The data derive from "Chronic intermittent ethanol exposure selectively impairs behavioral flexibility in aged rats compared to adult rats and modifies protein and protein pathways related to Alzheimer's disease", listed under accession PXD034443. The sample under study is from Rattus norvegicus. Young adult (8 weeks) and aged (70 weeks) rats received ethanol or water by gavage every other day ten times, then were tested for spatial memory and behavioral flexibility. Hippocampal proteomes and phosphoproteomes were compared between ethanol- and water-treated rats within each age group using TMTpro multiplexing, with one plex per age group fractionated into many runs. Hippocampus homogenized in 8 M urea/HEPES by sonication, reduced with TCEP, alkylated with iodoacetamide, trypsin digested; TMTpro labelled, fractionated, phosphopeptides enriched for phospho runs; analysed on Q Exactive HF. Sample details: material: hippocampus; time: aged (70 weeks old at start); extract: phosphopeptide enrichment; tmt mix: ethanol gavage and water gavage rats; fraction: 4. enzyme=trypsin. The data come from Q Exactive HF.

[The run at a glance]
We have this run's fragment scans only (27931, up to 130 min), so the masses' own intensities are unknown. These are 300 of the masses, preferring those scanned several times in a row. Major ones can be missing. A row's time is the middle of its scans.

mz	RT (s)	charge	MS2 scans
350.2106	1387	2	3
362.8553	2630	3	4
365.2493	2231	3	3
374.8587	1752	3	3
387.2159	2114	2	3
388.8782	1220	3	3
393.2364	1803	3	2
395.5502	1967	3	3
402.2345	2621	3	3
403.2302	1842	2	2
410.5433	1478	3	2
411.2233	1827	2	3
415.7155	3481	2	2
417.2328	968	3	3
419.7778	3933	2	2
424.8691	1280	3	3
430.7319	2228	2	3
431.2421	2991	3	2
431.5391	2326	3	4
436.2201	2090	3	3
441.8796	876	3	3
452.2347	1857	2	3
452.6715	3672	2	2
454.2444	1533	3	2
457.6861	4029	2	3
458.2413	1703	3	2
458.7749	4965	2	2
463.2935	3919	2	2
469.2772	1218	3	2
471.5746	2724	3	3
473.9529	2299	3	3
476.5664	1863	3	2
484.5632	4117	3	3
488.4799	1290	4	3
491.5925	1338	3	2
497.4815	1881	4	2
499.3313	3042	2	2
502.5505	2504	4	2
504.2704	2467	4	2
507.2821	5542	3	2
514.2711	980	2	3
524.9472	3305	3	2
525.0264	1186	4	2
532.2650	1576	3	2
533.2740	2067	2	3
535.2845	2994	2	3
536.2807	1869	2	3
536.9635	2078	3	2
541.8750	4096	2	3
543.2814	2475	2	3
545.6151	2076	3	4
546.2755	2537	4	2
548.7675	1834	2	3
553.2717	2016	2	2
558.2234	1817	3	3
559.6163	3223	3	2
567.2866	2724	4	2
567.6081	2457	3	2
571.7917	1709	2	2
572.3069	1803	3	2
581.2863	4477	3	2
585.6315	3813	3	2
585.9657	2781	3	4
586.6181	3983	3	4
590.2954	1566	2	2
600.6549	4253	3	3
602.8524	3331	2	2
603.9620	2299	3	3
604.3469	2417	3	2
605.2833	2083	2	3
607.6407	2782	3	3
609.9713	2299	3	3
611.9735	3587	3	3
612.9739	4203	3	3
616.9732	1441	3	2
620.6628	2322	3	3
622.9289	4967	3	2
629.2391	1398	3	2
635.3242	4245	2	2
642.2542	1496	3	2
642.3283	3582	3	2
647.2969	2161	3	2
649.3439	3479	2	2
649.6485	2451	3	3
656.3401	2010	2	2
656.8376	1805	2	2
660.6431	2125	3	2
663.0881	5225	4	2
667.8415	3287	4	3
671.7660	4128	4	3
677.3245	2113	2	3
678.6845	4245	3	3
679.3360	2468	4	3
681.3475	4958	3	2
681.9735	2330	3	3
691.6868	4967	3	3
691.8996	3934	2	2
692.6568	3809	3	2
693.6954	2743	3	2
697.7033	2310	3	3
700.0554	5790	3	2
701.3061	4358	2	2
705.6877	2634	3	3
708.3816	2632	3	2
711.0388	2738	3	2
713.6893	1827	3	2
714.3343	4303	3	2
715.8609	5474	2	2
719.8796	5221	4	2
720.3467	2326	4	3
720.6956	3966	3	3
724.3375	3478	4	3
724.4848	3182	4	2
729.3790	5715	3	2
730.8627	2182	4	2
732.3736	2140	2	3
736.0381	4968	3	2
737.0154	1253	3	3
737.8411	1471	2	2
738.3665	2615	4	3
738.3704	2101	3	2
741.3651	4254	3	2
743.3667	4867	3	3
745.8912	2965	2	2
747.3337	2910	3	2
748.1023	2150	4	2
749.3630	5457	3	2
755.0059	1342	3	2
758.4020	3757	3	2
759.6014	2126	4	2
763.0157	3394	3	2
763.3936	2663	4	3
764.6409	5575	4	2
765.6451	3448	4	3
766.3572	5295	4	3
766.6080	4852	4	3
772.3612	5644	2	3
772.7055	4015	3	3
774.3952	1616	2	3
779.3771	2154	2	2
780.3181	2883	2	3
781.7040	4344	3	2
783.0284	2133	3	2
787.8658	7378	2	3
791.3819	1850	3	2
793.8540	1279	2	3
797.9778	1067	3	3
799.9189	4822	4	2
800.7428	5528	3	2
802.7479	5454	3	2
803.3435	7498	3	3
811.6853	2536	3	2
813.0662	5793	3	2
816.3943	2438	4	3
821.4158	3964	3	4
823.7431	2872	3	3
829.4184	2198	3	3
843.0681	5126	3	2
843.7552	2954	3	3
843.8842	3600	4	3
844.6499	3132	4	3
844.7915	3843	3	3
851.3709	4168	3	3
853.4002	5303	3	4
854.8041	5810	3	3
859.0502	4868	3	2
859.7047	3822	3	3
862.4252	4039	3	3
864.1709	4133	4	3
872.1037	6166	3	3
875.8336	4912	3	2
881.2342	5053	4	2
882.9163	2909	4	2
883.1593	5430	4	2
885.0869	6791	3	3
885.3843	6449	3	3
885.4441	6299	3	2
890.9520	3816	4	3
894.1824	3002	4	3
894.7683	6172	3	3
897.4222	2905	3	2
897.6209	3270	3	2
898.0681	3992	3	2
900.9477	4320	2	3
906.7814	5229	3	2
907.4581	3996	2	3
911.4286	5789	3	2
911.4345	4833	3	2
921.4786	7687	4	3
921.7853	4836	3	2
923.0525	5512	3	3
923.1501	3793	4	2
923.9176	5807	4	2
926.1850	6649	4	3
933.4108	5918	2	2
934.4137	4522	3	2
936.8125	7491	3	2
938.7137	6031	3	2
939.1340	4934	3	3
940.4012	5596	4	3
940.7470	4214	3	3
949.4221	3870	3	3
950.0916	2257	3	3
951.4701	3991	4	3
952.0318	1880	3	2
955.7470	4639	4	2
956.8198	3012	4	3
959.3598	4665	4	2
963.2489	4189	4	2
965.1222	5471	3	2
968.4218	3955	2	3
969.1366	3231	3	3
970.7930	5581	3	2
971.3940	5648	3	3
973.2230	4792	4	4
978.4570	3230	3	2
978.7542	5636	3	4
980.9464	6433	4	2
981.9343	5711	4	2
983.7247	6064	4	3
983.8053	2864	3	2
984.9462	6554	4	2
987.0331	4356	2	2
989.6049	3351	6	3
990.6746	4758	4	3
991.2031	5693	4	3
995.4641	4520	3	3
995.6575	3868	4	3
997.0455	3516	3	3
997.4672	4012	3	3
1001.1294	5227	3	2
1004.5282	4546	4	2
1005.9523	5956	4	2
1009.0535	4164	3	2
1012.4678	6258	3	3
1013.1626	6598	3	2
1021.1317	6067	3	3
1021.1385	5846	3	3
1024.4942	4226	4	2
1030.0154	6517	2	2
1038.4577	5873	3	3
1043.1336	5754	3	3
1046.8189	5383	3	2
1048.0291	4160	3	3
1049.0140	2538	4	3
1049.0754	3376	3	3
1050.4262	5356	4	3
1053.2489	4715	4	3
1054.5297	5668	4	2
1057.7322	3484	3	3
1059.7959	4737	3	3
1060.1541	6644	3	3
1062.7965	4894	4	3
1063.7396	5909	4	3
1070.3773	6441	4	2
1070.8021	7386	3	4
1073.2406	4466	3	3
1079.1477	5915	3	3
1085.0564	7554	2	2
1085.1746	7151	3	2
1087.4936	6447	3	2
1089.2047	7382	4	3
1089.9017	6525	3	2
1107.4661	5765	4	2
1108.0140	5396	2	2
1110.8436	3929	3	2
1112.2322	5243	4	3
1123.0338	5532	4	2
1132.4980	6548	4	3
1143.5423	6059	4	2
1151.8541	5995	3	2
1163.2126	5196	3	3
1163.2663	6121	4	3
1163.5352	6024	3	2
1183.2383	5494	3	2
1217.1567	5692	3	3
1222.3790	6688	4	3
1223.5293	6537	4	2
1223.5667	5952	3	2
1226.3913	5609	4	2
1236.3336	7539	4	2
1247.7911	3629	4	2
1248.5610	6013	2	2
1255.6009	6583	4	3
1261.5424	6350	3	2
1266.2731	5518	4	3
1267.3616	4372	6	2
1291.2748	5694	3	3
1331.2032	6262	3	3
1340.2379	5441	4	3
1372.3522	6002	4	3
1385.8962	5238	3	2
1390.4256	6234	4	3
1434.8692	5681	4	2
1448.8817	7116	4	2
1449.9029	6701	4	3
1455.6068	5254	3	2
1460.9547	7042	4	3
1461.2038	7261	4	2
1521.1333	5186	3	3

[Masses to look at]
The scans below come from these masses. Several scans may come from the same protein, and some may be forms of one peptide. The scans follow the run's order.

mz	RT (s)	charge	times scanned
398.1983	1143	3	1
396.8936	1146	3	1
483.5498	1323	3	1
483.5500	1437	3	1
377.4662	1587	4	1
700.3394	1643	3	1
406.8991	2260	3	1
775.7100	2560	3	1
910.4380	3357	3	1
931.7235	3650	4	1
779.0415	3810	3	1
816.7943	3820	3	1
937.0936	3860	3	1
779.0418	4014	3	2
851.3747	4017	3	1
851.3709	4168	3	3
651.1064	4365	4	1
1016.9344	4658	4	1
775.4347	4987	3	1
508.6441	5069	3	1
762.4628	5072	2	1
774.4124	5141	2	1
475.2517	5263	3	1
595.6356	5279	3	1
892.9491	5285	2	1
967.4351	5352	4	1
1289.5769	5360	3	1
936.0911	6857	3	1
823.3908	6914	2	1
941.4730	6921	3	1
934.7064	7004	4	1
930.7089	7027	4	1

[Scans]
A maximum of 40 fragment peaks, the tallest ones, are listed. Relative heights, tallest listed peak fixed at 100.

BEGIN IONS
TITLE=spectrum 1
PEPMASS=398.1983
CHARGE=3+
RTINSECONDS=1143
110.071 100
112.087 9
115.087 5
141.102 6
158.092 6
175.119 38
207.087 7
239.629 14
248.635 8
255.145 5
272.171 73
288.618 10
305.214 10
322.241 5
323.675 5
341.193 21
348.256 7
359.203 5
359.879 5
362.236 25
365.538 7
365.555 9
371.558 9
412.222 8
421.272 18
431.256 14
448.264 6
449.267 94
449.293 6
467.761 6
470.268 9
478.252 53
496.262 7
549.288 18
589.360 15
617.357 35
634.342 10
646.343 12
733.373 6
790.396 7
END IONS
Assigned peaks:
- 110.071: imm. H
- 112.087: imm. R-NH3
- 158.092: y1-NH3
- 175.119: y1
- 239.629: y4-H3PO4++
- 255.145: y2-NH3
- 272.171: y2
- 288.618: y4++
- 305.214: cleaved tag
- 323.675: y6-H3PO4++
- 341.193: y3-H3PO4
- 362.236: b1
- 365.538: precursor-H3PO4+++
- 412.222: b6-H3PO4++
- 421.272: a2
- 431.256: b2-H2O
- 449.267: b2
- 478.252: y4-H3PO4
- 549.288: y5-H3PO4
- 589.360: a4
- 617.357: b4
- 646.343: y6-H3PO4
- 733.373: y7-H3PO4
Possible identities: {"[TMTpro]-GSPAHS[Phospho]PR": 0.99}

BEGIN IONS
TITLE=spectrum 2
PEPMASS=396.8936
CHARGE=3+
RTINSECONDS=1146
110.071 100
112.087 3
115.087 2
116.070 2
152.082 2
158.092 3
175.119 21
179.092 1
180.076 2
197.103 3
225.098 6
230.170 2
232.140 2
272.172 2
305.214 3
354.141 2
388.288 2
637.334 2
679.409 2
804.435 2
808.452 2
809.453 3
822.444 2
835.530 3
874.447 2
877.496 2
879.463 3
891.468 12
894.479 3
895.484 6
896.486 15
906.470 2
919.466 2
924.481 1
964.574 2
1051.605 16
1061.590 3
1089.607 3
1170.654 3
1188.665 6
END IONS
Assigned peaks:
- 110.071: imm. H
- 112.087: imm. R-NH3
- 158.092: y1-NH3
- 175.119: y1
- 197.103: a2
- 225.098: b2
- 305.214: cleaved tag
- 354.141: b3
- 835.530: y4
- 964.574: y5
- 1051.605: y6
- 1188.665: precursor
Possible identities: {"HSELK[TMTpro]DR": 0.90}

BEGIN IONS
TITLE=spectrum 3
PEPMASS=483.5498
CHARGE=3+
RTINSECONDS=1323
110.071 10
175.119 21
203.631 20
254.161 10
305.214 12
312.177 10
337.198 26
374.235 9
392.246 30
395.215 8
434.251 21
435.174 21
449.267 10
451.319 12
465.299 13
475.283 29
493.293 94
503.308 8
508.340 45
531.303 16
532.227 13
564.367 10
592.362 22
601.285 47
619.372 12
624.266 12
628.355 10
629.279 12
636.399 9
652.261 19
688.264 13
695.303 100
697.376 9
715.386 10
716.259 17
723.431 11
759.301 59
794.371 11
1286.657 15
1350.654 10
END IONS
Assigned peaks:
- 110.071: imm. H
- 175.119: y1
- 305.214: cleaved tag
- 312.177: y2
- 392.246: b1
- 395.215: y3-CH4SO
- 465.299: a2
- 475.283: b2-H2O
- 493.293: b2
- 564.367: a3
- 592.362: b3
- 688.264: y5-H3PO4
- 759.301: y6-H3PO4
Possible identities: {"[TMTpro]-STVAS[Phospho]C[Carbamidomethyl]M[Oxidation]HR": 0.99}

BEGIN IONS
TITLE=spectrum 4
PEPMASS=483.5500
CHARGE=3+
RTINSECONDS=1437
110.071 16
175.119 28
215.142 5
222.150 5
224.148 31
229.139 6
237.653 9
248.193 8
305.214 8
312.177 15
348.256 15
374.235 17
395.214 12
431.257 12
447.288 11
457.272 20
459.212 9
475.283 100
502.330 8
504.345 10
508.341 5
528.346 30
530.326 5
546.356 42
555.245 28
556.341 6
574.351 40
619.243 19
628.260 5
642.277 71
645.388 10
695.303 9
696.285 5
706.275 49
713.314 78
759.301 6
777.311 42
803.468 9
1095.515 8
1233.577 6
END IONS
Assigned peaks:
- 110.071: imm. H
- 175.119: y1
- 305.214: cleaved tag
- 312.177: y2
- 395.214: y3-CH4SO
- 459.212: y3
- 475.283: b2-H3PO4
- 555.245: b2-H2O
- 574.351: b3-H3PO4
- 619.243: y4
- 642.277: y5-CH4SO
- 645.388: b4-H3PO4
- 706.275: y5
- 713.314: y6-CH4SO
- 759.301: y6-H2O
- 777.311: y6
Possible identities: {"[TMTpro]-S[Phospho]TVASC[Carbamidomethyl]M[Oxidation]HR": 0.90, "[TMTpro]-ST[Phospho]VASC[Carbamidomethyl]M[Oxidation]HR": 0.10}
The doubt is over which residue is modified.

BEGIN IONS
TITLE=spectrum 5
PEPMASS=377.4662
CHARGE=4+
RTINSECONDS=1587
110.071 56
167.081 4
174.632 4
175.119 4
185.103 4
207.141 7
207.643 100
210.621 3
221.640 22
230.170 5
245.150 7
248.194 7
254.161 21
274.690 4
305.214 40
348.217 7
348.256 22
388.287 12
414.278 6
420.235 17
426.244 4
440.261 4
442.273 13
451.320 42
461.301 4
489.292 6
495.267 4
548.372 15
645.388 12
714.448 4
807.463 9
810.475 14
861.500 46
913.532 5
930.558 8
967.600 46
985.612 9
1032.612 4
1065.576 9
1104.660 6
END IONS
Assigned peaks:
- 110.071: imm. H
- 221.640: b1++
- 254.161: internal-PR
- 274.690: y2++
- 305.214: cleaved tag
- 348.217: b3++
- 414.278: a1
- 442.273: b1
- 451.320: y1
- 548.372: y2
- 714.448: y4-H3PO4
- 861.500: b5-H3PO4
- 967.600: y6-H3PO4
- 1065.576: y6
Possible identities: {"[TMTpro]-HPRPS[Phospho]PK[TMTpro]": 0.98}

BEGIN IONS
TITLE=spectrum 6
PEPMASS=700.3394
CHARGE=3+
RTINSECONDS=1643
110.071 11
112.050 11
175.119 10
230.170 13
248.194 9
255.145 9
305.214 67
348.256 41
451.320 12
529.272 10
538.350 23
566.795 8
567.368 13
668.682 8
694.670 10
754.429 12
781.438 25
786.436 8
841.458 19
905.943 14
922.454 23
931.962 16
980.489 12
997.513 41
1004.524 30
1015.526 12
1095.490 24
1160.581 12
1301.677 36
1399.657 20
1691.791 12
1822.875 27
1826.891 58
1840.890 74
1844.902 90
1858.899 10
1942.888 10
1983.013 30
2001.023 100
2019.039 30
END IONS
Assigned peaks:
- 110.071: imm. H
- 305.214: cleaved tag
- 451.320: y1
- 538.350: y2
- 694.670: precursor-NH3+++
- 754.429: y4
- 781.438: b4-H3PO4
- 841.458: y5
- 997.513: b6-H3PO4
- 1004.524: y6
- 1095.490: b6
- 1160.581: b7-H3PO4
Possible identities: {"[TMTpro]-HRNS[Phospho]TDYSSESK[TMTpro]": 0.95, "[TMTpro]-HRNST[Phospho]DYSSESK[TMTpro]": 0.05}
The doubt is over which residue is modified.

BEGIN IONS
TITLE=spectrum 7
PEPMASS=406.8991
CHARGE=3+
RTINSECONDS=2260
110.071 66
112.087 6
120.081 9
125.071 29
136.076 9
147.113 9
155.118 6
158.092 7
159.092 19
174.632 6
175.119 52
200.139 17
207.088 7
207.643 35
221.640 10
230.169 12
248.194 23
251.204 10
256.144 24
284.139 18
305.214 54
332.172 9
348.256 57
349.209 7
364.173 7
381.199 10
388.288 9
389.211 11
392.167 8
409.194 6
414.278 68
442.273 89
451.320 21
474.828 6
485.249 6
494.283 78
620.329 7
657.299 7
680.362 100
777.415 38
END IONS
Assigned peaks:
- 110.071: imm. H
- 112.087: imm. R-NH3
- 158.092: y1-NH3
- 159.092: imm. W
- 175.119: y1
- 207.088: internal-S[Dehydrated]H
- 221.640: b1++
- 256.144: internal-PW-CO
- 284.139: internal-PW
- 305.214: cleaved tag
- 332.172: y5-NH3++
- 364.173: y3-NH3
- 381.199: y3
- 389.211: y6++
- 414.278: a1
- 442.273: b1
- 494.283: y4
- 680.362: y5
- 777.415: y6
Possible identities: {"[TMTpro]-HPWIS[Dehydrated]HR": 0.90}

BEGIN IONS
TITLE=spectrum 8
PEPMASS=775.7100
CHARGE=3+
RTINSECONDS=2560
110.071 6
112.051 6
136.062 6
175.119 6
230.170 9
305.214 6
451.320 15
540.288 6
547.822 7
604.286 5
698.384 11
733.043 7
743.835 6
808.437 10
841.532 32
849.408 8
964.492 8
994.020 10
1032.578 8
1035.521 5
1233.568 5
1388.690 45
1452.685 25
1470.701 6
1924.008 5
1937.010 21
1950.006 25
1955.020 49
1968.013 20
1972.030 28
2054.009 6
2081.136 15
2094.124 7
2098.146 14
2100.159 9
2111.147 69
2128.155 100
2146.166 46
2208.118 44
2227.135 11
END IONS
Assigned peaks:
- 110.071: imm. H
- 305.214: cleaved tag
- 451.320: y1
- 547.822: y7-H3PO4++
- 808.437: b5
- 841.532: y4
- 964.492: b7-H3PO4
- 1035.521: b8-H3PO4
Possible identities: {"[TMTpro]-SSESLSS[Phospho]APSS[Phospho]PHRK[TMTpro]": 0.25, "[TMTpro]-SSESLS[Phospho]SAPSS[Phospho]PHRK[TMTpro]": 0.25, "[TMTpro]-S[Phospho]SESLSSAPSS[Phospho]PHRK[TMTpro]": 0.10, "[TMTpro]-SS[Phospho]ESLSSAPSS[Phospho]PHRK[TMTpro]": 0.05}
The doubt is over which residue is modified.

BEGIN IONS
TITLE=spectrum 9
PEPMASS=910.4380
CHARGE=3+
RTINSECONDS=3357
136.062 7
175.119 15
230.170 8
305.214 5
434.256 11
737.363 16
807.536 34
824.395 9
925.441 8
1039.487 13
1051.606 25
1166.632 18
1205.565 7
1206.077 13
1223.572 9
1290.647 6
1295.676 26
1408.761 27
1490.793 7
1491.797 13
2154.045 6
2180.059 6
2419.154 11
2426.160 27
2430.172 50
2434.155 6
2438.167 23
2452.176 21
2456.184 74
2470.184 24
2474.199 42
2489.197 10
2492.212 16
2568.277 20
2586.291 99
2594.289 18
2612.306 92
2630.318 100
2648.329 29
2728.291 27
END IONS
Assigned peaks:
- 175.119: y1
- 305.214: cleaved tag
- 434.256: b1
- 737.363: b4
- 807.536: y4
- 824.395: b5
- 925.441: b6
- 1039.487: b7
- 1051.606: y6
- 1166.632: y7
- 1223.572: b9-H3PO4
- 1295.676: y8
- 1408.761: y9
- 1491.797: y10-H3PO4
Possible identities: {"[TMTpro]-ESSESTNTT[Phospho]IEDEDTK[TMTpro]VR": 0.90, "[TMTpro]-ESSESTNT[Phospho]TIEDEDTK[TMTpro]VR": 0.05}
The doubt is over which residue is modified.

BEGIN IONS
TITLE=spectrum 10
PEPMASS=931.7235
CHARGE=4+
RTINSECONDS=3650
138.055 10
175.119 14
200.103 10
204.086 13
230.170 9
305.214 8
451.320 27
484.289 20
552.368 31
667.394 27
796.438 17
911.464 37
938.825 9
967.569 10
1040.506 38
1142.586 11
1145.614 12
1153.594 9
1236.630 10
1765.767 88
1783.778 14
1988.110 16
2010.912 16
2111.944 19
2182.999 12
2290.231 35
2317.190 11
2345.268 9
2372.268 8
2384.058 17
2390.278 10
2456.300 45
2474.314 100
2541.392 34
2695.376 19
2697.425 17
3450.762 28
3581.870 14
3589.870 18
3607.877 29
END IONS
Assigned peaks:
- 305.214: cleaved tag
- 451.320: y1
- 552.368: y2
- 667.394: y3
- 796.438: y4
- 911.464: y5
- 1040.506: y6
- 1153.594: y7
- 1236.630: y8-H3PO4
- 2372.268: b14-H2O
- 2390.278: b14
Possible identities: {"[TMTpro]-K[TMTpro]NDGVK[TMTpro]ESSESTNTT[Phospho]IEDEDTK[TMTpro]": 0.30, "[TMTpro]-K[TMTpro]NDGVK[TMTpro]ES[Phospho]SESTNTTIEDEDTK[TMTpro]": 0.15, "[TMTpro]-K[TMTpro]NDGVK[TMTpro]ESSES[Phospho]TNTTIEDEDTK[TMTpro]": 0.15, "[TMTpro]-K[TMTpro]NDGVK[TMTpro]ESS[Phospho]ESTNTTIEDEDTK[TMTpro]": 0.15}
The doubt is over which residue is modified.

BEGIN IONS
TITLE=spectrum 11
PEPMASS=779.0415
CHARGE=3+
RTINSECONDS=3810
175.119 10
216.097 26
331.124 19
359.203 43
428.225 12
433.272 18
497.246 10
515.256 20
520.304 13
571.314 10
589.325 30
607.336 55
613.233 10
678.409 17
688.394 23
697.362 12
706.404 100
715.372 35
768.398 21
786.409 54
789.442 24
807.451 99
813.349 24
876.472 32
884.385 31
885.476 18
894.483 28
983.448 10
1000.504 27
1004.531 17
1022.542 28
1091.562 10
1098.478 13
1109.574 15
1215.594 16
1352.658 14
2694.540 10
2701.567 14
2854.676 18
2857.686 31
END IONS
Assigned peaks:
- 175.119: y1
- 216.097: internal-SQ
- 331.124: internal-SQD
- 359.203: y3
- 428.225: y4-H3PO4
- 433.272: b1
- 515.256: y5-H3PO4
- 520.304: b2
- 589.325: b3-H2O
- 607.336: b3
- 613.233: y5
- 678.409: a4
- 688.394: b4-H2O
- 706.404: b4
- 715.372: y7-H3PO4
- 786.409: y8-H3PO4
- 789.442: b5-H2O
- 807.451: b5
- 813.349: y7
- 876.472: b6-H2O
- 884.385: y8
- 885.476: y9-H3PO4
- 894.483: b6
- 983.448: y9
- 1000.504: y10-H3PO4
- 1004.531: b7-H2O
- 1022.542: b7
- 1091.562: b8-H2O
- 1098.478: y10
- 1109.574: b8
- 1215.594: y12-H3PO4
- 1352.658: b10
Possible identities: {"[TMTpro]-QSSVTSQSQDVASLSS[Phospho]PSR": 0.98}

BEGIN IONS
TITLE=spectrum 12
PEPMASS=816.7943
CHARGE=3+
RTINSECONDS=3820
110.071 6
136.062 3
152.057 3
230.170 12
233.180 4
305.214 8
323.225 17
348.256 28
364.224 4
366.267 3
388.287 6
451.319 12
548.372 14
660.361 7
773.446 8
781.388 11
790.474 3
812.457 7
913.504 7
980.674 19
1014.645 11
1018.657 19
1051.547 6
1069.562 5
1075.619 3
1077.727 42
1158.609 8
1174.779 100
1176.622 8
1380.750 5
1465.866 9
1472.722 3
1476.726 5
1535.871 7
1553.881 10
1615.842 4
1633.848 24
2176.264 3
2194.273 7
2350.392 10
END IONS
Assigned peaks:
- 305.214: cleaved tag
- 451.319: y1
- 660.361: b5-H3PO4
- 773.446: b6-H3PO4
- 980.674: y3
- 1077.727: y4
- 1174.779: y5
- 1176.622: b11-H3PO4
Possible identities: {"[TMTpro]-GAGTS[Phospho]LGTSSAPPPK[TMTpro]K[TMTpro]": 0.45, "[TMTpro]-GAGT[Phospho]SLGTSSAPPPK[TMTpro]K[TMTpro]": 0.20, "[TMTpro]-GAGTSLGTS[Phospho]SAPPPK[TMTpro]K[TMTpro]": 0.10, "[TMTpro]-GAGTSLGTSS[Phospho]APPPK[TMTpro]K[TMTpro]": 0.05}
The doubt is over which residue is modified.

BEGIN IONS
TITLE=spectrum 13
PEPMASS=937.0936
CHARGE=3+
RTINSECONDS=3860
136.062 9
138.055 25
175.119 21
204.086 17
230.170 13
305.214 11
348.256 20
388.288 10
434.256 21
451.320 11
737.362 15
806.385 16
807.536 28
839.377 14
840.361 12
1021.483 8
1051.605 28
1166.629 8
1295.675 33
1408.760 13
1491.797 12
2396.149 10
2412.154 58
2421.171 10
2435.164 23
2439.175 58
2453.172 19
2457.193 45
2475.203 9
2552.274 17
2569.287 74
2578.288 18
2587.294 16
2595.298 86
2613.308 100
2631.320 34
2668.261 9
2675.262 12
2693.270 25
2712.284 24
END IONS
Relative to scan 9, the neutral mass is about 79.97 Da heavier. Shared peaks include that scan's b1, b4, y1, y4, y6, y7, y8 and y9.
Assigned peaks:
- 175.119: y1
- 305.214: cleaved tag
- 434.256: b1
- 737.362: b4
- 806.385: b5-H3PO4
- 807.536: y4
- 1021.483: b7-H3PO4
- 1051.605: y6
- 1166.629: y7
- 1295.675: y8
- 1408.760: y9
- 1491.797: y10-H3PO4
Possible identities: {"[TMTpro]-ESSES[Phospho]TNTT[Phospho]IEDEDTK[TMTpro]VR": 0.65, "[TMTpro]-ESSEST[Phospho]NTT[Phospho]IEDEDTK[TMTpro]VR": 0.15, "[TMTpro]-ESSES[Phospho]TNT[Phospho]TIEDEDTK[TMTpro]VR": 0.05}
The doubt is over which residue is modified.

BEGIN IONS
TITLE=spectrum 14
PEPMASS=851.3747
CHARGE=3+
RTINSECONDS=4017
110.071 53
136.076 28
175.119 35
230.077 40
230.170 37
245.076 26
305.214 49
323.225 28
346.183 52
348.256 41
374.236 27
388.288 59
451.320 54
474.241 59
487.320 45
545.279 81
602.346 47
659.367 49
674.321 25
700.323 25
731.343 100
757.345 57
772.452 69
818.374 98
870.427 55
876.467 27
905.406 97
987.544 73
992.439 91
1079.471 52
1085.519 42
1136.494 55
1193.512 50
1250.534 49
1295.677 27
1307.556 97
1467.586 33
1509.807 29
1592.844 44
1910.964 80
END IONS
Assigned peaks:
- 175.119: y1
- 305.214: cleaved tag
- 346.183: y4
- 474.241: y6
- 487.320: b2-H3PO4
- 545.279: y7
- 602.346: b3-H3PO4
- 659.367: b4-H3PO4
- 674.321: y8
- 700.323: b3
- 731.343: y9
- 757.345: b4
- 772.452: b5-H3PO4
- 818.374: y10
- 870.427: b5
- 905.406: y11
- 987.544: b8-H3PO4
- 992.439: y12
- 1079.471: y13
- 1085.519: b8
- 1136.494: y14
- 1193.512: y15
- 1250.534: y16
- 1307.556: y17
- 1467.586: y18
Possible identities: {"[TMTpro]-S[Phospho]LDGLSGAC[Carbamidomethyl]GGGGSSSSGEAGAGGGR": 0.99}

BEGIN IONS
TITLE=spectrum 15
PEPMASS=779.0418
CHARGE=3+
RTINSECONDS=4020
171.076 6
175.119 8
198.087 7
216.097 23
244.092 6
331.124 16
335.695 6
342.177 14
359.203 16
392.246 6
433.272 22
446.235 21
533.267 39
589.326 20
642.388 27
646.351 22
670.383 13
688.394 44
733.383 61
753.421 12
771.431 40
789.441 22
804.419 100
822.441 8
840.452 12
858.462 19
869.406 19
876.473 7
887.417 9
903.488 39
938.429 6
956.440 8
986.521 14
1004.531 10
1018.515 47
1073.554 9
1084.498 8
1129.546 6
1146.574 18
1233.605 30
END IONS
The same precursor as scan 11, but 4 min later. A modification may sit on another residue here, which would move the fragments between the two sites. The peaks in common include that scan's b1, y1 and y3.
Assigned peaks:
- 175.119: y1
- 198.087: internal-SQ-H2O
- 216.097: internal-SQ
- 244.092: internal-QD
- 331.124: internal-SQD
- 342.177: y3-NH3
- 359.203: y3
- 433.272: b1
- 446.235: y4
- 533.267: y5
- 589.326: b3-H3PO4
- 646.351: y6
- 688.394: b4-H3PO4
- 733.383: y7
- 789.441: b5-H3PO4
- 804.419: y8
- 869.406: b5-H2O
- 876.473: b6-H3PO4
- 887.417: b5
- 903.488: y9
- 956.440: b6-H2O
- 1004.531: b7-H3PO4
- 1018.515: y10
- 1084.498: b7-H2O
- 1129.546: y11-NH3
- 1146.574: y11
- 1233.605: y12
Possible identities: {"[TMTpro]-QS[Phospho]SVTSQSQDVASLSSPSR": 0.50, "[TMTpro]-QSS[Phospho]VTSQSQDVASLSSPSR": 0.50}
The doubt is over which residue is modified.

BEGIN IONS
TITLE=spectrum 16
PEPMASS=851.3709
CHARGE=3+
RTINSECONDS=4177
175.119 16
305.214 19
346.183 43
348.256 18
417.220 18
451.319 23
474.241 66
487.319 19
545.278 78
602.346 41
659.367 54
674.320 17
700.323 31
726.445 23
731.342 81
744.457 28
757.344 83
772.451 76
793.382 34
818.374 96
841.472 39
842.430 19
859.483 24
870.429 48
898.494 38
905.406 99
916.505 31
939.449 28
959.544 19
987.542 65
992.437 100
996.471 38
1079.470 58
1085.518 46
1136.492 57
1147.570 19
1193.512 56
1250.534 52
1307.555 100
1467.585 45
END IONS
Same precursor as scan 14, but 3 min later. The peaks in common include that scan's y11, y12, y13, y14, y15, y16, y17 and y18.
Assigned peaks:
- 175.119: y1
- 305.214: cleaved tag
- 346.183: y4
- 417.220: y5
- 474.241: y6
- 487.319: b2-H3PO4
- 545.278: y7
- 602.346: b3-H3PO4
- 659.367: b4-H3PO4
- 674.320: y8
- 700.323: b3
- 731.342: y9
- 757.344: b4
- 772.451: b5-H3PO4
- 818.374: y10
- 842.430: a5
- 859.483: b6-H3PO4
- 870.429: b5
- 905.406: y11
- 916.505: b7-H3PO4
- 939.449: b6-H2O
- 987.542: b8-H3PO4
- 992.437: y12
- 996.471: b7-H2O
- 1079.470: y13
- 1085.518: b8
- 1136.492: y14
- 1147.570: b9-H3PO4
- 1193.512: y15
- 1250.534: y16
- 1307.555: y17
- 1467.585: y18
Possible identities: {"[TMTpro]-S[Phospho]LDGLSGAC[Carbamidomethyl]GGGGSSSSGEAGAGGGR": 0.99}

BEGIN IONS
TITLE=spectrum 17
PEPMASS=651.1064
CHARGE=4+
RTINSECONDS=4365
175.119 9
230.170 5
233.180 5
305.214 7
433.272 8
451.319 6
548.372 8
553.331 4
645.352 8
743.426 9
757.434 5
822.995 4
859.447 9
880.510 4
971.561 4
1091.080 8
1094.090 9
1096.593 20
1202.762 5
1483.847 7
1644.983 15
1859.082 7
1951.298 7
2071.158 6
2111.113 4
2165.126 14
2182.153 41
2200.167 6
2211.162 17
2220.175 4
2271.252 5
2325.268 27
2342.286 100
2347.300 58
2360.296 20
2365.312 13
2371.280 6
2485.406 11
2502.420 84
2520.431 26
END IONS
Assigned peaks:
- 175.119: y1
- 305.214: cleaved tag
- 433.272: b1
- 645.352: b3-H3PO4
- 822.995: y8++
- 859.447: b5-H3PO4
- 880.510: y9++
- 971.561: y11-H3PO4++
- 1644.983: y8
- 1859.082: y10
- 2071.158: y12-H3PO4
Possible identities: {"[TMTpro]-QET[Phospho]VDC[Carbamidomethyl]LK[TMTpro]K[TMTpro]FNAR": 0.90}

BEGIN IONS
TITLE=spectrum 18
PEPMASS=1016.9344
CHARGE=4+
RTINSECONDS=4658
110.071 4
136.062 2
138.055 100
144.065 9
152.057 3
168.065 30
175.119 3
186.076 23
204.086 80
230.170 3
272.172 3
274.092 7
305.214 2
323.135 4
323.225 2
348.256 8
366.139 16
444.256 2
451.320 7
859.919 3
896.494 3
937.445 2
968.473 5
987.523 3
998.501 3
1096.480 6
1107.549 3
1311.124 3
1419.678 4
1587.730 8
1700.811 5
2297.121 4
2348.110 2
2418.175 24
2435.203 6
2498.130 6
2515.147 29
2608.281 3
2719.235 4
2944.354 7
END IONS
Assigned peaks: no assignments
Possible identities: no reliable match

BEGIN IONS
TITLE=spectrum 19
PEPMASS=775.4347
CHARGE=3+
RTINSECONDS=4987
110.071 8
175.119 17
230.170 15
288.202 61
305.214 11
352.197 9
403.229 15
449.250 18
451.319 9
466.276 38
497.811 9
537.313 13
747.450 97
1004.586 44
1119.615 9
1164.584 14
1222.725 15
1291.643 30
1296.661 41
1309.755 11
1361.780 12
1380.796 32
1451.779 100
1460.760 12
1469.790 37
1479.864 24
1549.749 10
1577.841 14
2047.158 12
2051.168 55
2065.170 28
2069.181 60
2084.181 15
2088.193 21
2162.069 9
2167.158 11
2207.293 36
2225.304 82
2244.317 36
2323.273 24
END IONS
Assigned peaks:
- 175.119: y1
- 305.214: cleaved tag
- 352.197: y3-NH3
- 449.250: y4-NH3
- 466.276: y4
- 497.811: b4-H3PO4++
- 537.313: y5
- 747.450: y7
- 1004.586: y10
- 1119.615: y11
- 1222.725: b6-H3PO4
- 1309.755: b7-H3PO4
- 1380.796: b8-H3PO4
- 1460.760: b8-H2O
- 1479.864: b9-H3PO4
- 1577.841: b9
Possible identities: {"[TMTpro]-K[TMTpro]TSS[Phospho]LDSAVPIAPPPR": 0.45, "[TMTpro]-K[TMTpro]TS[Phospho]SLDSAVPIAPPPR": 0.40, "[TMTpro]-K[TMTpro]T[Phospho]SSLDSAVPIAPPPR": 0.10}
The doubt is over which residue is modified.

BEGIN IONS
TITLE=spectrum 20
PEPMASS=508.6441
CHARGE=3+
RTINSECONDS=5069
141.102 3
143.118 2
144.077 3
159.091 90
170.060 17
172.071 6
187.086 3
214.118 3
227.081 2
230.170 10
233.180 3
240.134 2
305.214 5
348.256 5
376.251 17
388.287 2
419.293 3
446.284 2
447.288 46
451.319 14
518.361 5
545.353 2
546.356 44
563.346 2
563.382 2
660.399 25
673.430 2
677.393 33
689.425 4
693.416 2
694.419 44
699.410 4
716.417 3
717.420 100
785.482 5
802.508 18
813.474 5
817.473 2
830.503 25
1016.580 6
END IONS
Assigned peaks:
- 144.077: internal-NG-CO
- 159.091: imm. W
- 172.071: internal-NG
- 214.118: internal-VN
- 305.214: cleaved tag
- 348.256: a1
- 376.251: b1
- 419.293: a2
- 447.288: b2
- 451.319: y1
- 518.361: a3
- 546.356: b3
- 660.399: b4
- 677.393: y3-NH3
- 689.425: a5
- 694.419: y3
- 699.410: b5-H2O
- 717.420: b5
- 802.508: a6
- 813.474: b6-NH3
- 830.503: b6
- 1016.580: b7
Possible identities: {"[TMTpro]-AAVNGLWGK[TMTpro]": 0.99}

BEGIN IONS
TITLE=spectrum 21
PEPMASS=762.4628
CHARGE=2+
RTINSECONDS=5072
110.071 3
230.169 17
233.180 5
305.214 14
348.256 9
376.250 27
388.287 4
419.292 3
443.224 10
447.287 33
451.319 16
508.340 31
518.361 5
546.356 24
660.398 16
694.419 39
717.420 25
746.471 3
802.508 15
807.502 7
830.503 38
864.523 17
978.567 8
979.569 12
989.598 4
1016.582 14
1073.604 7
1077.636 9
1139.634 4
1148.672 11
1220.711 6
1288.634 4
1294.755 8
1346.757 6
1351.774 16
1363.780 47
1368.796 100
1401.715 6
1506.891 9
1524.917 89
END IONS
The same neutral mass as scan 20, at another charge and at about the same time. Recurring here: that scan's b2, b3, b4, b5, b6, b7, y1 and y3.
Assigned peaks:
- 305.214: cleaved tag
- 348.256: a1
- 376.250: b1
- 419.292: a2
- 447.287: b2
- 451.319: y1
- 508.340: y2
- 518.361: a3
- 546.356: b3
- 660.398: b4
- 694.419: y3
- 717.420: b5
- 802.508: a6
- 807.502: y4
- 830.503: b6
- 864.523: y5
- 978.567: y6
- 1016.582: b7
- 1073.604: b8
- 1077.636: y7
- 1148.672: y8
Possible identities: {"[TMTpro]-AAVNGLWGK[TMTpro]": 0.99}

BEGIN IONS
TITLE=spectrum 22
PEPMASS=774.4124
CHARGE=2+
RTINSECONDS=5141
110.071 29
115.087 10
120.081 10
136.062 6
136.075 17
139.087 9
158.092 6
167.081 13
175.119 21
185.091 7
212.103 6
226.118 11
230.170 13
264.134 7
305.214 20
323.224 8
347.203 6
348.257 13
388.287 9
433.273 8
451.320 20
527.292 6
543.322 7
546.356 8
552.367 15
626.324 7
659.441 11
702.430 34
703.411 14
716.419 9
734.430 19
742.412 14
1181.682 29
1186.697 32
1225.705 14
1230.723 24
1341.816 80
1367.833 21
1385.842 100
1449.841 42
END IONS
Assigned peaks:
- 158.092: y1-NH3
- 175.119: y1
- 305.214: cleaved tag
- 347.203: y3
- 433.273: b2
- 543.322: y5-CH4SO
- 546.356: b3
- 659.441: b4
- 742.412: precursor-CH4SO++
Possible identities: {"[TMTpro]-GAILT[Phospho]TM[Oxidation]LATR": 0.50, "[TMTpro]-GAILTT[Phospho]M[Oxidation]LATR": 0.35}
The doubt is over which residue is modified.

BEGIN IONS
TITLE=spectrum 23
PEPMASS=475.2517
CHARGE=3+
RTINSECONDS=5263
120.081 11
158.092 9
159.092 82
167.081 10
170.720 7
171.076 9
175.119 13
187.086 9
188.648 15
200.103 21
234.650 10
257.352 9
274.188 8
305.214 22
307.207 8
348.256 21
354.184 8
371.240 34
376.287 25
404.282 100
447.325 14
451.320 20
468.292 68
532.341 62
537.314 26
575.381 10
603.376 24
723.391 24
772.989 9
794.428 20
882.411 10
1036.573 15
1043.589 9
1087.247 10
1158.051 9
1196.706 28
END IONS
Assigned peaks:
- 158.092: y1-NH3
- 159.092: imm. W
- 175.119: y1
- 200.103: internal-QA
- 234.650: y4++
- 274.188: y2
- 305.214: cleaved tag
- 371.240: y3
- 376.287: a1
- 404.282: b1
- 468.292: y4
- 532.341: b2
- 537.314: y5-H3PO4
- 575.381: a3
- 603.376: b3
- 723.391: y6-H3PO4
- 794.428: y7-H3PO4
Possible identities: {"[TMTpro]-VQAWS[Phospho]PPVR": 0.99}

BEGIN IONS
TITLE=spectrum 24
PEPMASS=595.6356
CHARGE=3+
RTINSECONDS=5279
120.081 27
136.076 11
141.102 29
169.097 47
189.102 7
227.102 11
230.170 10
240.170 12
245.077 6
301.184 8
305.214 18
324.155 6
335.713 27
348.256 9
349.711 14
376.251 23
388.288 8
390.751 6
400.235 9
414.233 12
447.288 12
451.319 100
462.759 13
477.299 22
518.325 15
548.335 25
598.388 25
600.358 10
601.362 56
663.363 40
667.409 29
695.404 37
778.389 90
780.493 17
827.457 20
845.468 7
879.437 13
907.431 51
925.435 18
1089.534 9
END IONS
Assigned peaks:
- 120.081: imm. F
- 245.077: internal-DE
- 305.214: cleaved tag
- 348.256: a1
- 376.251: b1
- 390.751: y4-H3PO4++
- 451.319: y1
- 477.299: b2
- 548.335: b3
- 598.388: y2
- 663.363: b4
- 667.409: y3-H3PO4
- 778.389: b5
- 780.493: y4-H3PO4
- 879.437: a6
- 907.431: b6
- 1089.534: b8-H3PO4
Possible identities: {"[TMTpro]-ATADDELS[Phospho]FK[TMTpro]": 0.99}

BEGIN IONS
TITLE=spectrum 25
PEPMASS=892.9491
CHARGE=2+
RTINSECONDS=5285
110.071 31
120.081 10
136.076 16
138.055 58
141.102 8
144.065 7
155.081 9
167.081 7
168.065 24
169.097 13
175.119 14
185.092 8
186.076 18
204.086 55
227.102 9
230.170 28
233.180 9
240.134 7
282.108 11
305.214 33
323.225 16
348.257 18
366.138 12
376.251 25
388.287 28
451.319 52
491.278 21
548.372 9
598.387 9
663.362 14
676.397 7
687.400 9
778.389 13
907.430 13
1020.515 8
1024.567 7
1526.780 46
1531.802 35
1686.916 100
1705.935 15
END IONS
The same neutral mass as scan 24, in a different charge state and at about the same time. Recurring here: that scan's b1, b4, b5, b6, y1 and y2.
Assigned peaks:
- 120.081: imm. F
- 305.214: cleaved tag
- 348.257: a1
- 376.251: b1
- 451.319: y1
- 598.387: y2
- 663.362: b4
- 778.389: b5
- 907.430: b6
- 1020.515: b7
- 1024.567: y6-H3PO4
Possible identities: {"[TMTpro]-ATADDELS[Phospho]FK[TMTpro]": 0.99}

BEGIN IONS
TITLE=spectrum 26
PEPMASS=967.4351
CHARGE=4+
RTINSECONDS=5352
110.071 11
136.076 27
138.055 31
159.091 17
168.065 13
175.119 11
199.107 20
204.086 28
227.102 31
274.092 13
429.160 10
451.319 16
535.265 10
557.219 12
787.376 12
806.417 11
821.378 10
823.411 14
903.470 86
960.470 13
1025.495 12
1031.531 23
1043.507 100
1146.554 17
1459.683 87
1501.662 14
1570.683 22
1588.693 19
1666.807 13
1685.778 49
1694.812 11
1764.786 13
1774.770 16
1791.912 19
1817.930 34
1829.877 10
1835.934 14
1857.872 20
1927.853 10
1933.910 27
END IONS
Assigned peaks:
- 110.071: imm. H
- 136.076: imm. Y
- 159.091: imm. W
- 175.119: y1
- 199.107: internal-PE-CO
- 227.102: internal-PE
- 429.160: internal-PSED
- 535.265: y4
- 557.219: internal-PSEDQ
- 806.417: y7
- 823.411: b6
- 903.470: y8
- 960.470: b7
- 1031.531: y9
- 1043.507: b8-H3PO4
- 1146.554: y10
- 1459.683: y13
- 1501.662: b12-H2O
- 1588.693: b13-H2O
- 1685.778: y15
- 1694.812: b14-H3PO4
- 1774.770: b14-H2O
- 1857.872: b15-H3PO4
Possible identities: {"[TMTpro]-GTSGSEHT[Phospho]PPPSSWYPEPEPSEDQPSALTVC[Carbamidomethyl]R": 0.85}

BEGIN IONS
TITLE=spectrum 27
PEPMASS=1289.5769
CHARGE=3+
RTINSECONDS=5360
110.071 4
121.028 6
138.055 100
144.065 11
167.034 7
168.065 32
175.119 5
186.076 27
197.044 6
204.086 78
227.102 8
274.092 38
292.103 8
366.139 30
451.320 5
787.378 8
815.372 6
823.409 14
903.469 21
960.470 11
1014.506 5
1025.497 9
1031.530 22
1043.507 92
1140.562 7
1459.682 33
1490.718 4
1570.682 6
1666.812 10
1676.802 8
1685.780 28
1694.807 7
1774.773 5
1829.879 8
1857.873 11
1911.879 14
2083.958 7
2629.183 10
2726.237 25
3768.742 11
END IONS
The same neutral mass as scan 26, at another charge and at about the same time. Shared peaks include that scan's b6, b7, y1, y8, y9, y13 and y15.
Assigned peaks:
- 110.071: imm. H
- 175.119: y1
- 227.102: internal-PE
- 823.409: b6
- 903.469: y8
- 960.470: b7
- 1014.506: y9-NH3
- 1031.530: y9
- 1043.507: b8-H3PO4
- 1140.562: b9-H3PO4
- 1459.682: y13
- 1685.780: y15
- 1694.807: b14-H3PO4
- 1774.773: b14-H2O
- 1857.873: b15-H3PO4
- 1911.879: y17
- 2083.958: b17-H3PO4
- 2629.183: y23
- 2726.237: y24
Possible identities: {"[TMTpro]-GTSGSEHT[Phospho]PPPSSWYPEPEPSEDQPSALTVC[Carbamidomethyl]R": 0.90}

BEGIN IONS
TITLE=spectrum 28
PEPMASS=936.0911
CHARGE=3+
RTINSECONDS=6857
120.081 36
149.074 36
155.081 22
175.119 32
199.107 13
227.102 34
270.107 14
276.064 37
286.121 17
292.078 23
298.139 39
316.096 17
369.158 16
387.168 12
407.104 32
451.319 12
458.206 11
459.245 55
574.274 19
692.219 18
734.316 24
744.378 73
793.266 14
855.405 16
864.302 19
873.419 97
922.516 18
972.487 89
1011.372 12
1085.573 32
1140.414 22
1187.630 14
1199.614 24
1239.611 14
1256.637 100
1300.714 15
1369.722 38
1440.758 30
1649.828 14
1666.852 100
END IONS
Assigned peaks:
- 120.081: imm. F
- 155.081: internal-PG
- 175.119: y1
- 199.107: internal-EP-CO
- 227.102: internal-EP
- 270.107: internal-DPG
- 276.064: internal-C[Carbamidomethyl]D
- 286.121: internal-PGM
- 292.078: b2
- 298.139: internal-PEA
- 387.168: internal-PGMT
- 407.104: b3
- 458.206: internal-PGMTA
- 459.245: y3
- 574.274: y4
- 692.219: b6
- 744.378: y6
- 793.266: b7
- 855.405: y7-H2O
- 864.302: b8
- 873.419: y7
- 972.487: y8
- 1011.372: b9
- 1085.573: y9
- 1140.414: b10
- 1199.614: y10
- 1239.611: y11-NH3
- 1256.637: y11
- 1369.722: y12
- 1440.758: y13
- 1649.828: y15-NH3
- 1666.852: y15
Possible identities: {"MC[Carbamidomethyl]DPGMTAFEPEALGNLVEGLDFHR": 0.99}

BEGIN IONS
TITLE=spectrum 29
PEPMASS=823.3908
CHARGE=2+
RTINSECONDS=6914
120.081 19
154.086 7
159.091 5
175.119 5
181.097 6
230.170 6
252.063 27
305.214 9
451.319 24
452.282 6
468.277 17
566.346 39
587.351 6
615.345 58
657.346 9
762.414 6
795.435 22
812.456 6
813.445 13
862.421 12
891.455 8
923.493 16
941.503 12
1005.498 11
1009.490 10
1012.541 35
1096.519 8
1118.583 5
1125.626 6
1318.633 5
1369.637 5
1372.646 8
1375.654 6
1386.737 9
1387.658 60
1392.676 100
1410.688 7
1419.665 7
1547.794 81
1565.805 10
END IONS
Assigned peaks:
- 120.081: imm. F
- 159.091: imm. W
- 175.119: y1
- 305.214: cleaved tag
- 452.282: b1
- 587.351: a2
- 615.345: b2
- 657.346: y5-H3PO4
- 762.414: b3
- 891.455: b4
- 1005.498: b5
- 1096.519: y8-H3PO4
- 1118.583: b6
Possible identities: {"[TMTpro]-FYFENLWS[Phospho]R": 0.99}

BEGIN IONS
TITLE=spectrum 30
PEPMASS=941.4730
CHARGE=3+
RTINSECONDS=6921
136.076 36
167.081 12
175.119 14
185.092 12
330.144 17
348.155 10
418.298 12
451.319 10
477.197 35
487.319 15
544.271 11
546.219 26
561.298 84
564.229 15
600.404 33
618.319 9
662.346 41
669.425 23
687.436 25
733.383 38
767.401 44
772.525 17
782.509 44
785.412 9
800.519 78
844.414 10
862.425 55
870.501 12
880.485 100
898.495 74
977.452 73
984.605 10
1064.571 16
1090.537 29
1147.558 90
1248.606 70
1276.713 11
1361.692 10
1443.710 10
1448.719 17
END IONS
Assigned peaks:
- 136.076: imm. Y
- 167.081: internal-PS-H2O
- 175.119: y1
- 185.092: internal-PS
- 330.144: internal-PSY-H2O
- 348.155: internal-PSY
- 418.298: b1
- 477.197: internal-PSYE
- 487.319: b2-H3PO4
- 544.271: y5-NH3
- 561.298: y5
- 564.229: internal-PSYES
- 600.404: b3-H3PO4
- 662.346: y6
- 687.436: b4-H3PO4
- 733.383: y7
- 767.401: b4-H2O
- 785.412: b4
- 800.519: b5-H3PO4
- 844.414: y8-H2O
- 862.425: y8
- 870.501: a5
- 880.485: b5-H2O
- 898.495: b5
- 977.452: y9
- 984.605: b7-H3PO4
- 1064.571: b7-H2O
- 1090.537: y10
- 1147.558: y11
- 1248.606: y12
- 1276.713: b9-H3PO4
- 1361.692: y13
- 1443.710: b10-H2O
- 1448.719: y14
Possible identities: {"[TMTpro]-LS[Phospho]ISLPSYESLTGLDEATPTSTR": 0.99}

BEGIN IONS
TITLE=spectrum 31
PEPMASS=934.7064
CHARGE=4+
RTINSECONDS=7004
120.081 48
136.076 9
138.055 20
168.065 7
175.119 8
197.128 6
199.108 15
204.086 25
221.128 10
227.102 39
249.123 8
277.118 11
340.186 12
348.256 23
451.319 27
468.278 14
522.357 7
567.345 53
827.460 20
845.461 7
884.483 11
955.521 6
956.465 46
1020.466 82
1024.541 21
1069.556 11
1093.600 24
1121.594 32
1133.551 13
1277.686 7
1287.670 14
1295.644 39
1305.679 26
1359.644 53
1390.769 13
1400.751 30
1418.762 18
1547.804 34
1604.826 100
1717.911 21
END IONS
Assigned peaks:
- 120.081: imm. F
- 136.076: imm. Y
- 175.119: y1
- 197.128: internal-VP
- 199.108: internal-PE-CO
- 221.128: internal-TF-CO
- 227.102: internal-PE
- 249.123: internal-TF
- 277.118: internal-FE
- 340.186: internal-PEL
- 468.278: b1
- 567.345: b2
- 827.460: b4
- 884.483: b5
- 955.521: b6
- 956.465: y8-CH4SO
- 1020.466: y8
- 1024.541: b7-H3PO4
- 1069.556: y9-CH4SO
- 1121.594: b8-H3PO4
- 1133.551: y9
- 1295.644: y11-CH4SO
- 1305.679: b10-H3PO4
- 1359.644: y11
- 1418.762: b11-H3PO4
- 1547.804: b12-H3PO4
- 1604.826: b13-H3PO4
- 1717.911: b14-H3PO4
Possible identities: {"[TMTpro]-YVPYGAS[Phospho]PPSLEGLITFEAPELPEETLM[Oxidation]ER": 0.98}

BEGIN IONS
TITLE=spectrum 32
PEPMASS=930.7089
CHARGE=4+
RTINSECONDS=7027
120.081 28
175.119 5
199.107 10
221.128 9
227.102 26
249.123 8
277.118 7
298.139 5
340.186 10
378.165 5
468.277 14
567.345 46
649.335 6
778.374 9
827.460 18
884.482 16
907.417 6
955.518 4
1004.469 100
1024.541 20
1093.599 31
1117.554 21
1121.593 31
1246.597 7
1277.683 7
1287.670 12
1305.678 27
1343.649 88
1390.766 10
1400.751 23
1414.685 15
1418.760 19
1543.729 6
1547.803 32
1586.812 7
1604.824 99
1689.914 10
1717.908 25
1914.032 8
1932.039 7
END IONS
Against scan 31, the neutral mass is about 15.99 Da lighter. Shared peaks include that scan's b1, b2, b4, b5, b6 and y1. Moved by the same mass: that scan's y8 to 1004.469, y9 to 1117.554, y11 to 1343.649.
Assigned peaks:
- 120.081: imm. F
- 175.119: y1
- 199.107: internal-PE-CO
- 221.128: internal-TF-CO
- 227.102: internal-PE
- 249.123: internal-TF
- 277.118: internal-FE
- 298.139: internal-EAP
- 340.186: internal-PEL
- 378.165: internal-TFE
- 468.277: b1
- 567.345: b2
- 649.335: y5
- 778.374: y6
- 827.460: b4
- 884.482: b5
- 907.417: y7
- 955.518: b6
- 1004.469: y8
- 1024.541: b7-H3PO4
- 1117.554: y9
- 1121.593: b8-H3PO4
- 1246.597: y10
- 1305.678: b10-H3PO4
- 1343.649: y11
- 1414.685: y12
- 1418.760: b11-H3PO4
- 1543.729: y13
- 1547.803: b12-H3PO4
- 1604.824: b13-H3PO4
- 1717.908: b14-H3PO4
- 1932.039: b16-H3PO4
Possible identities: {"[TMTpro]-YVPYGAS[Phospho]PPSLEGLITFEAPELPEETLMER": 0.95}

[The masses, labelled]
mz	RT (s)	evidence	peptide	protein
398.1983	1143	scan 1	[TMTpro]-GSPAHS[Phospho]PR	Tle4
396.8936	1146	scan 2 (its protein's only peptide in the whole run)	HSELK[TMTpro]DR	Lrpap1 (rests on one peptide)
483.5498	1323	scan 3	[TMTpro]-STVAS[Phospho]C[Carbamidomethyl]M[Oxidation]HR	Camk2a
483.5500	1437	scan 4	[TMTpro]-S[Phospho]TVASC[Carbamidomethyl]M[Oxidation]HR (site uncertain)	Camk2a
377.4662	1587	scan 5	[TMTpro]-HPRPS[Phospho]PK[TMTpro]	Borcs6
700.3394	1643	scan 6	[TMTpro]-HRNS[Phospho]TDYSSESK[TMTpro] (site uncertain)	Tle4
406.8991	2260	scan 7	[TMTpro]-HPWIS[Dehydrated]HR	Camk2a
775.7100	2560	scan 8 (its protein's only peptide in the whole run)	[TMTpro]-SSESLSS[Phospho]APSS[Phospho]PHRK[TMTpro] (only a guess)	Dop1b, if the peptide is right (rests on one peptide)
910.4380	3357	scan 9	[TMTpro]-ESSESTNTT[Phospho]IEDEDTK[TMTpro]VR (site uncertain)	Camk2a
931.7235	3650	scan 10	[TMTpro]-K[TMTpro]NDGVK[TMTpro]ESSESTNTT[Phospho]IEDEDTK[TMTpro] (only a guess)	Camk2a, if the peptide is right
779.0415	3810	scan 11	[TMTpro]-QSSVTSQSQDVASLSS[Phospho]PSR	Atp2b2
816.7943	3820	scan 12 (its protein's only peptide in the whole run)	[TMTpro]-GAGTS[Phospho]LGTSSAPPPK[TMTpro]K[TMTpro] (site uncertain)	Htr1a (rests on one peptide)
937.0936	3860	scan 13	[TMTpro]-ESSES[Phospho]TNTT[Phospho]IEDEDTK[TMTpro]VR (site uncertain)	Camk2a
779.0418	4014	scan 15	[TMTpro]-QS[Phospho]SVTSQSQDVASLSSPSR (site uncertain)	Atp2b2
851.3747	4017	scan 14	[TMTpro]-S[Phospho]LDGLSGAC[Carbamidomethyl]GGGGSSSSGEAGAGGGR	Borcs6
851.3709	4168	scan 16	[TMTpro]-S[Phospho]LDGLSGAC[Carbamidomethyl]GGGGSSSSGEAGAGGGR	Borcs6
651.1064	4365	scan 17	[TMTpro]-QET[Phospho]VDC[Carbamidomethyl]LK[TMTpro]K[TMTpro]FNAR	Camk2a (or a close relative)
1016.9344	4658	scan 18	not assigned	-
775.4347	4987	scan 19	[TMTpro]-K[TMTpro]TSS[Phospho]LDSAVPIAPPPR (site uncertain)	Sh3rf1
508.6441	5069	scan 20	[TMTpro]-AAVNGLWGK[TMTpro]	Hbb (or a close relative)
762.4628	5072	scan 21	[TMTpro]-AAVNGLWGK[TMTpro]	Hbb (or a close relative)
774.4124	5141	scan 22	[TMTpro]-GAILT[Phospho]TM[Oxidation]LATR (site uncertain)	Camk2a (or a close relative)
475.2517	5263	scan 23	[TMTpro]-VQAWS[Phospho]PPVR	Sh3rf1
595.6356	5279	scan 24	[TMTpro]-ATADDELS[Phospho]FK[TMTpro]	Grb2
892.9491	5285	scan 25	[TMTpro]-ATADDELS[Phospho]FK[TMTpro]	Grb2
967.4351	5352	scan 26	[TMTpro]-GTSGSEHT[Phospho]PPPSSWYPEPEPSEDQPSALTVC[Carbamidomethyl]R	Borcs6
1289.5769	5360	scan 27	[TMTpro]-GTSGSEHT[Phospho]PPPSSWYPEPEPSEDQPSALTVC[Carbamidomethyl]R	Borcs6
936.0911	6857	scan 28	MC[Carbamidomethyl]DPGMTAFEPEALGNLVEGLDFHR	Camk2a
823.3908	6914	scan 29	[TMTpro]-FYFENLWS[Phospho]R	Camk2a
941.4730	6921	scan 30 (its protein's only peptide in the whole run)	[TMTpro]-LS[Phospho]ISLPSYESLTGLDEATPTSTR	Tmem51 (rests on one peptide)
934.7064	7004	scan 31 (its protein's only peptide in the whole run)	[TMTpro]-YVPYGAS[Phospho]PPSLEGLITFEAPELPEETLM[Oxidation]ER	Ulk2 (rests on one peptide)
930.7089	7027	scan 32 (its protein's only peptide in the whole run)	[TMTpro]-YVPYGAS[Phospho]PPSLEGLITFEAPELPEETLMER	Ulk2 (rests on one peptide)

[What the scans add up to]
- Scans 1 and 6: 2 peptides of Transducin-like enhancer protein 4 (Tle4, Q07141). These scans cover residues 194-205 and 243-250 of its 748 residues.
- Scans 3, 4, 7, 9, 13, 17, 22, 28 and 29: 7 peptides of Calcium/calmodulin-dependent protein kinase type II subunit alpha (Camk2a, P11275). These scans cover residues 268-296, 301-311, 329-346 and 372-405 of its 478 residues. 2 of the peptides could also come from a close relative. Scan 10 may belong here too.
- Scans 5, 14, 16, 26 and 27: 3 peptides of BLOC-1-related complex subunit 6 (Borcs6, Q66H43). These scans cover residues 57-63, 96-127 and 173-198 of its 360 residues.
- Scans 19 and 23: 2 peptides of E3 ubiquitin-protein ligase SH3RF1 (Sh3rf1, Q71F54). These scans cover residues 123-131 and 804-819 of its 894 residues.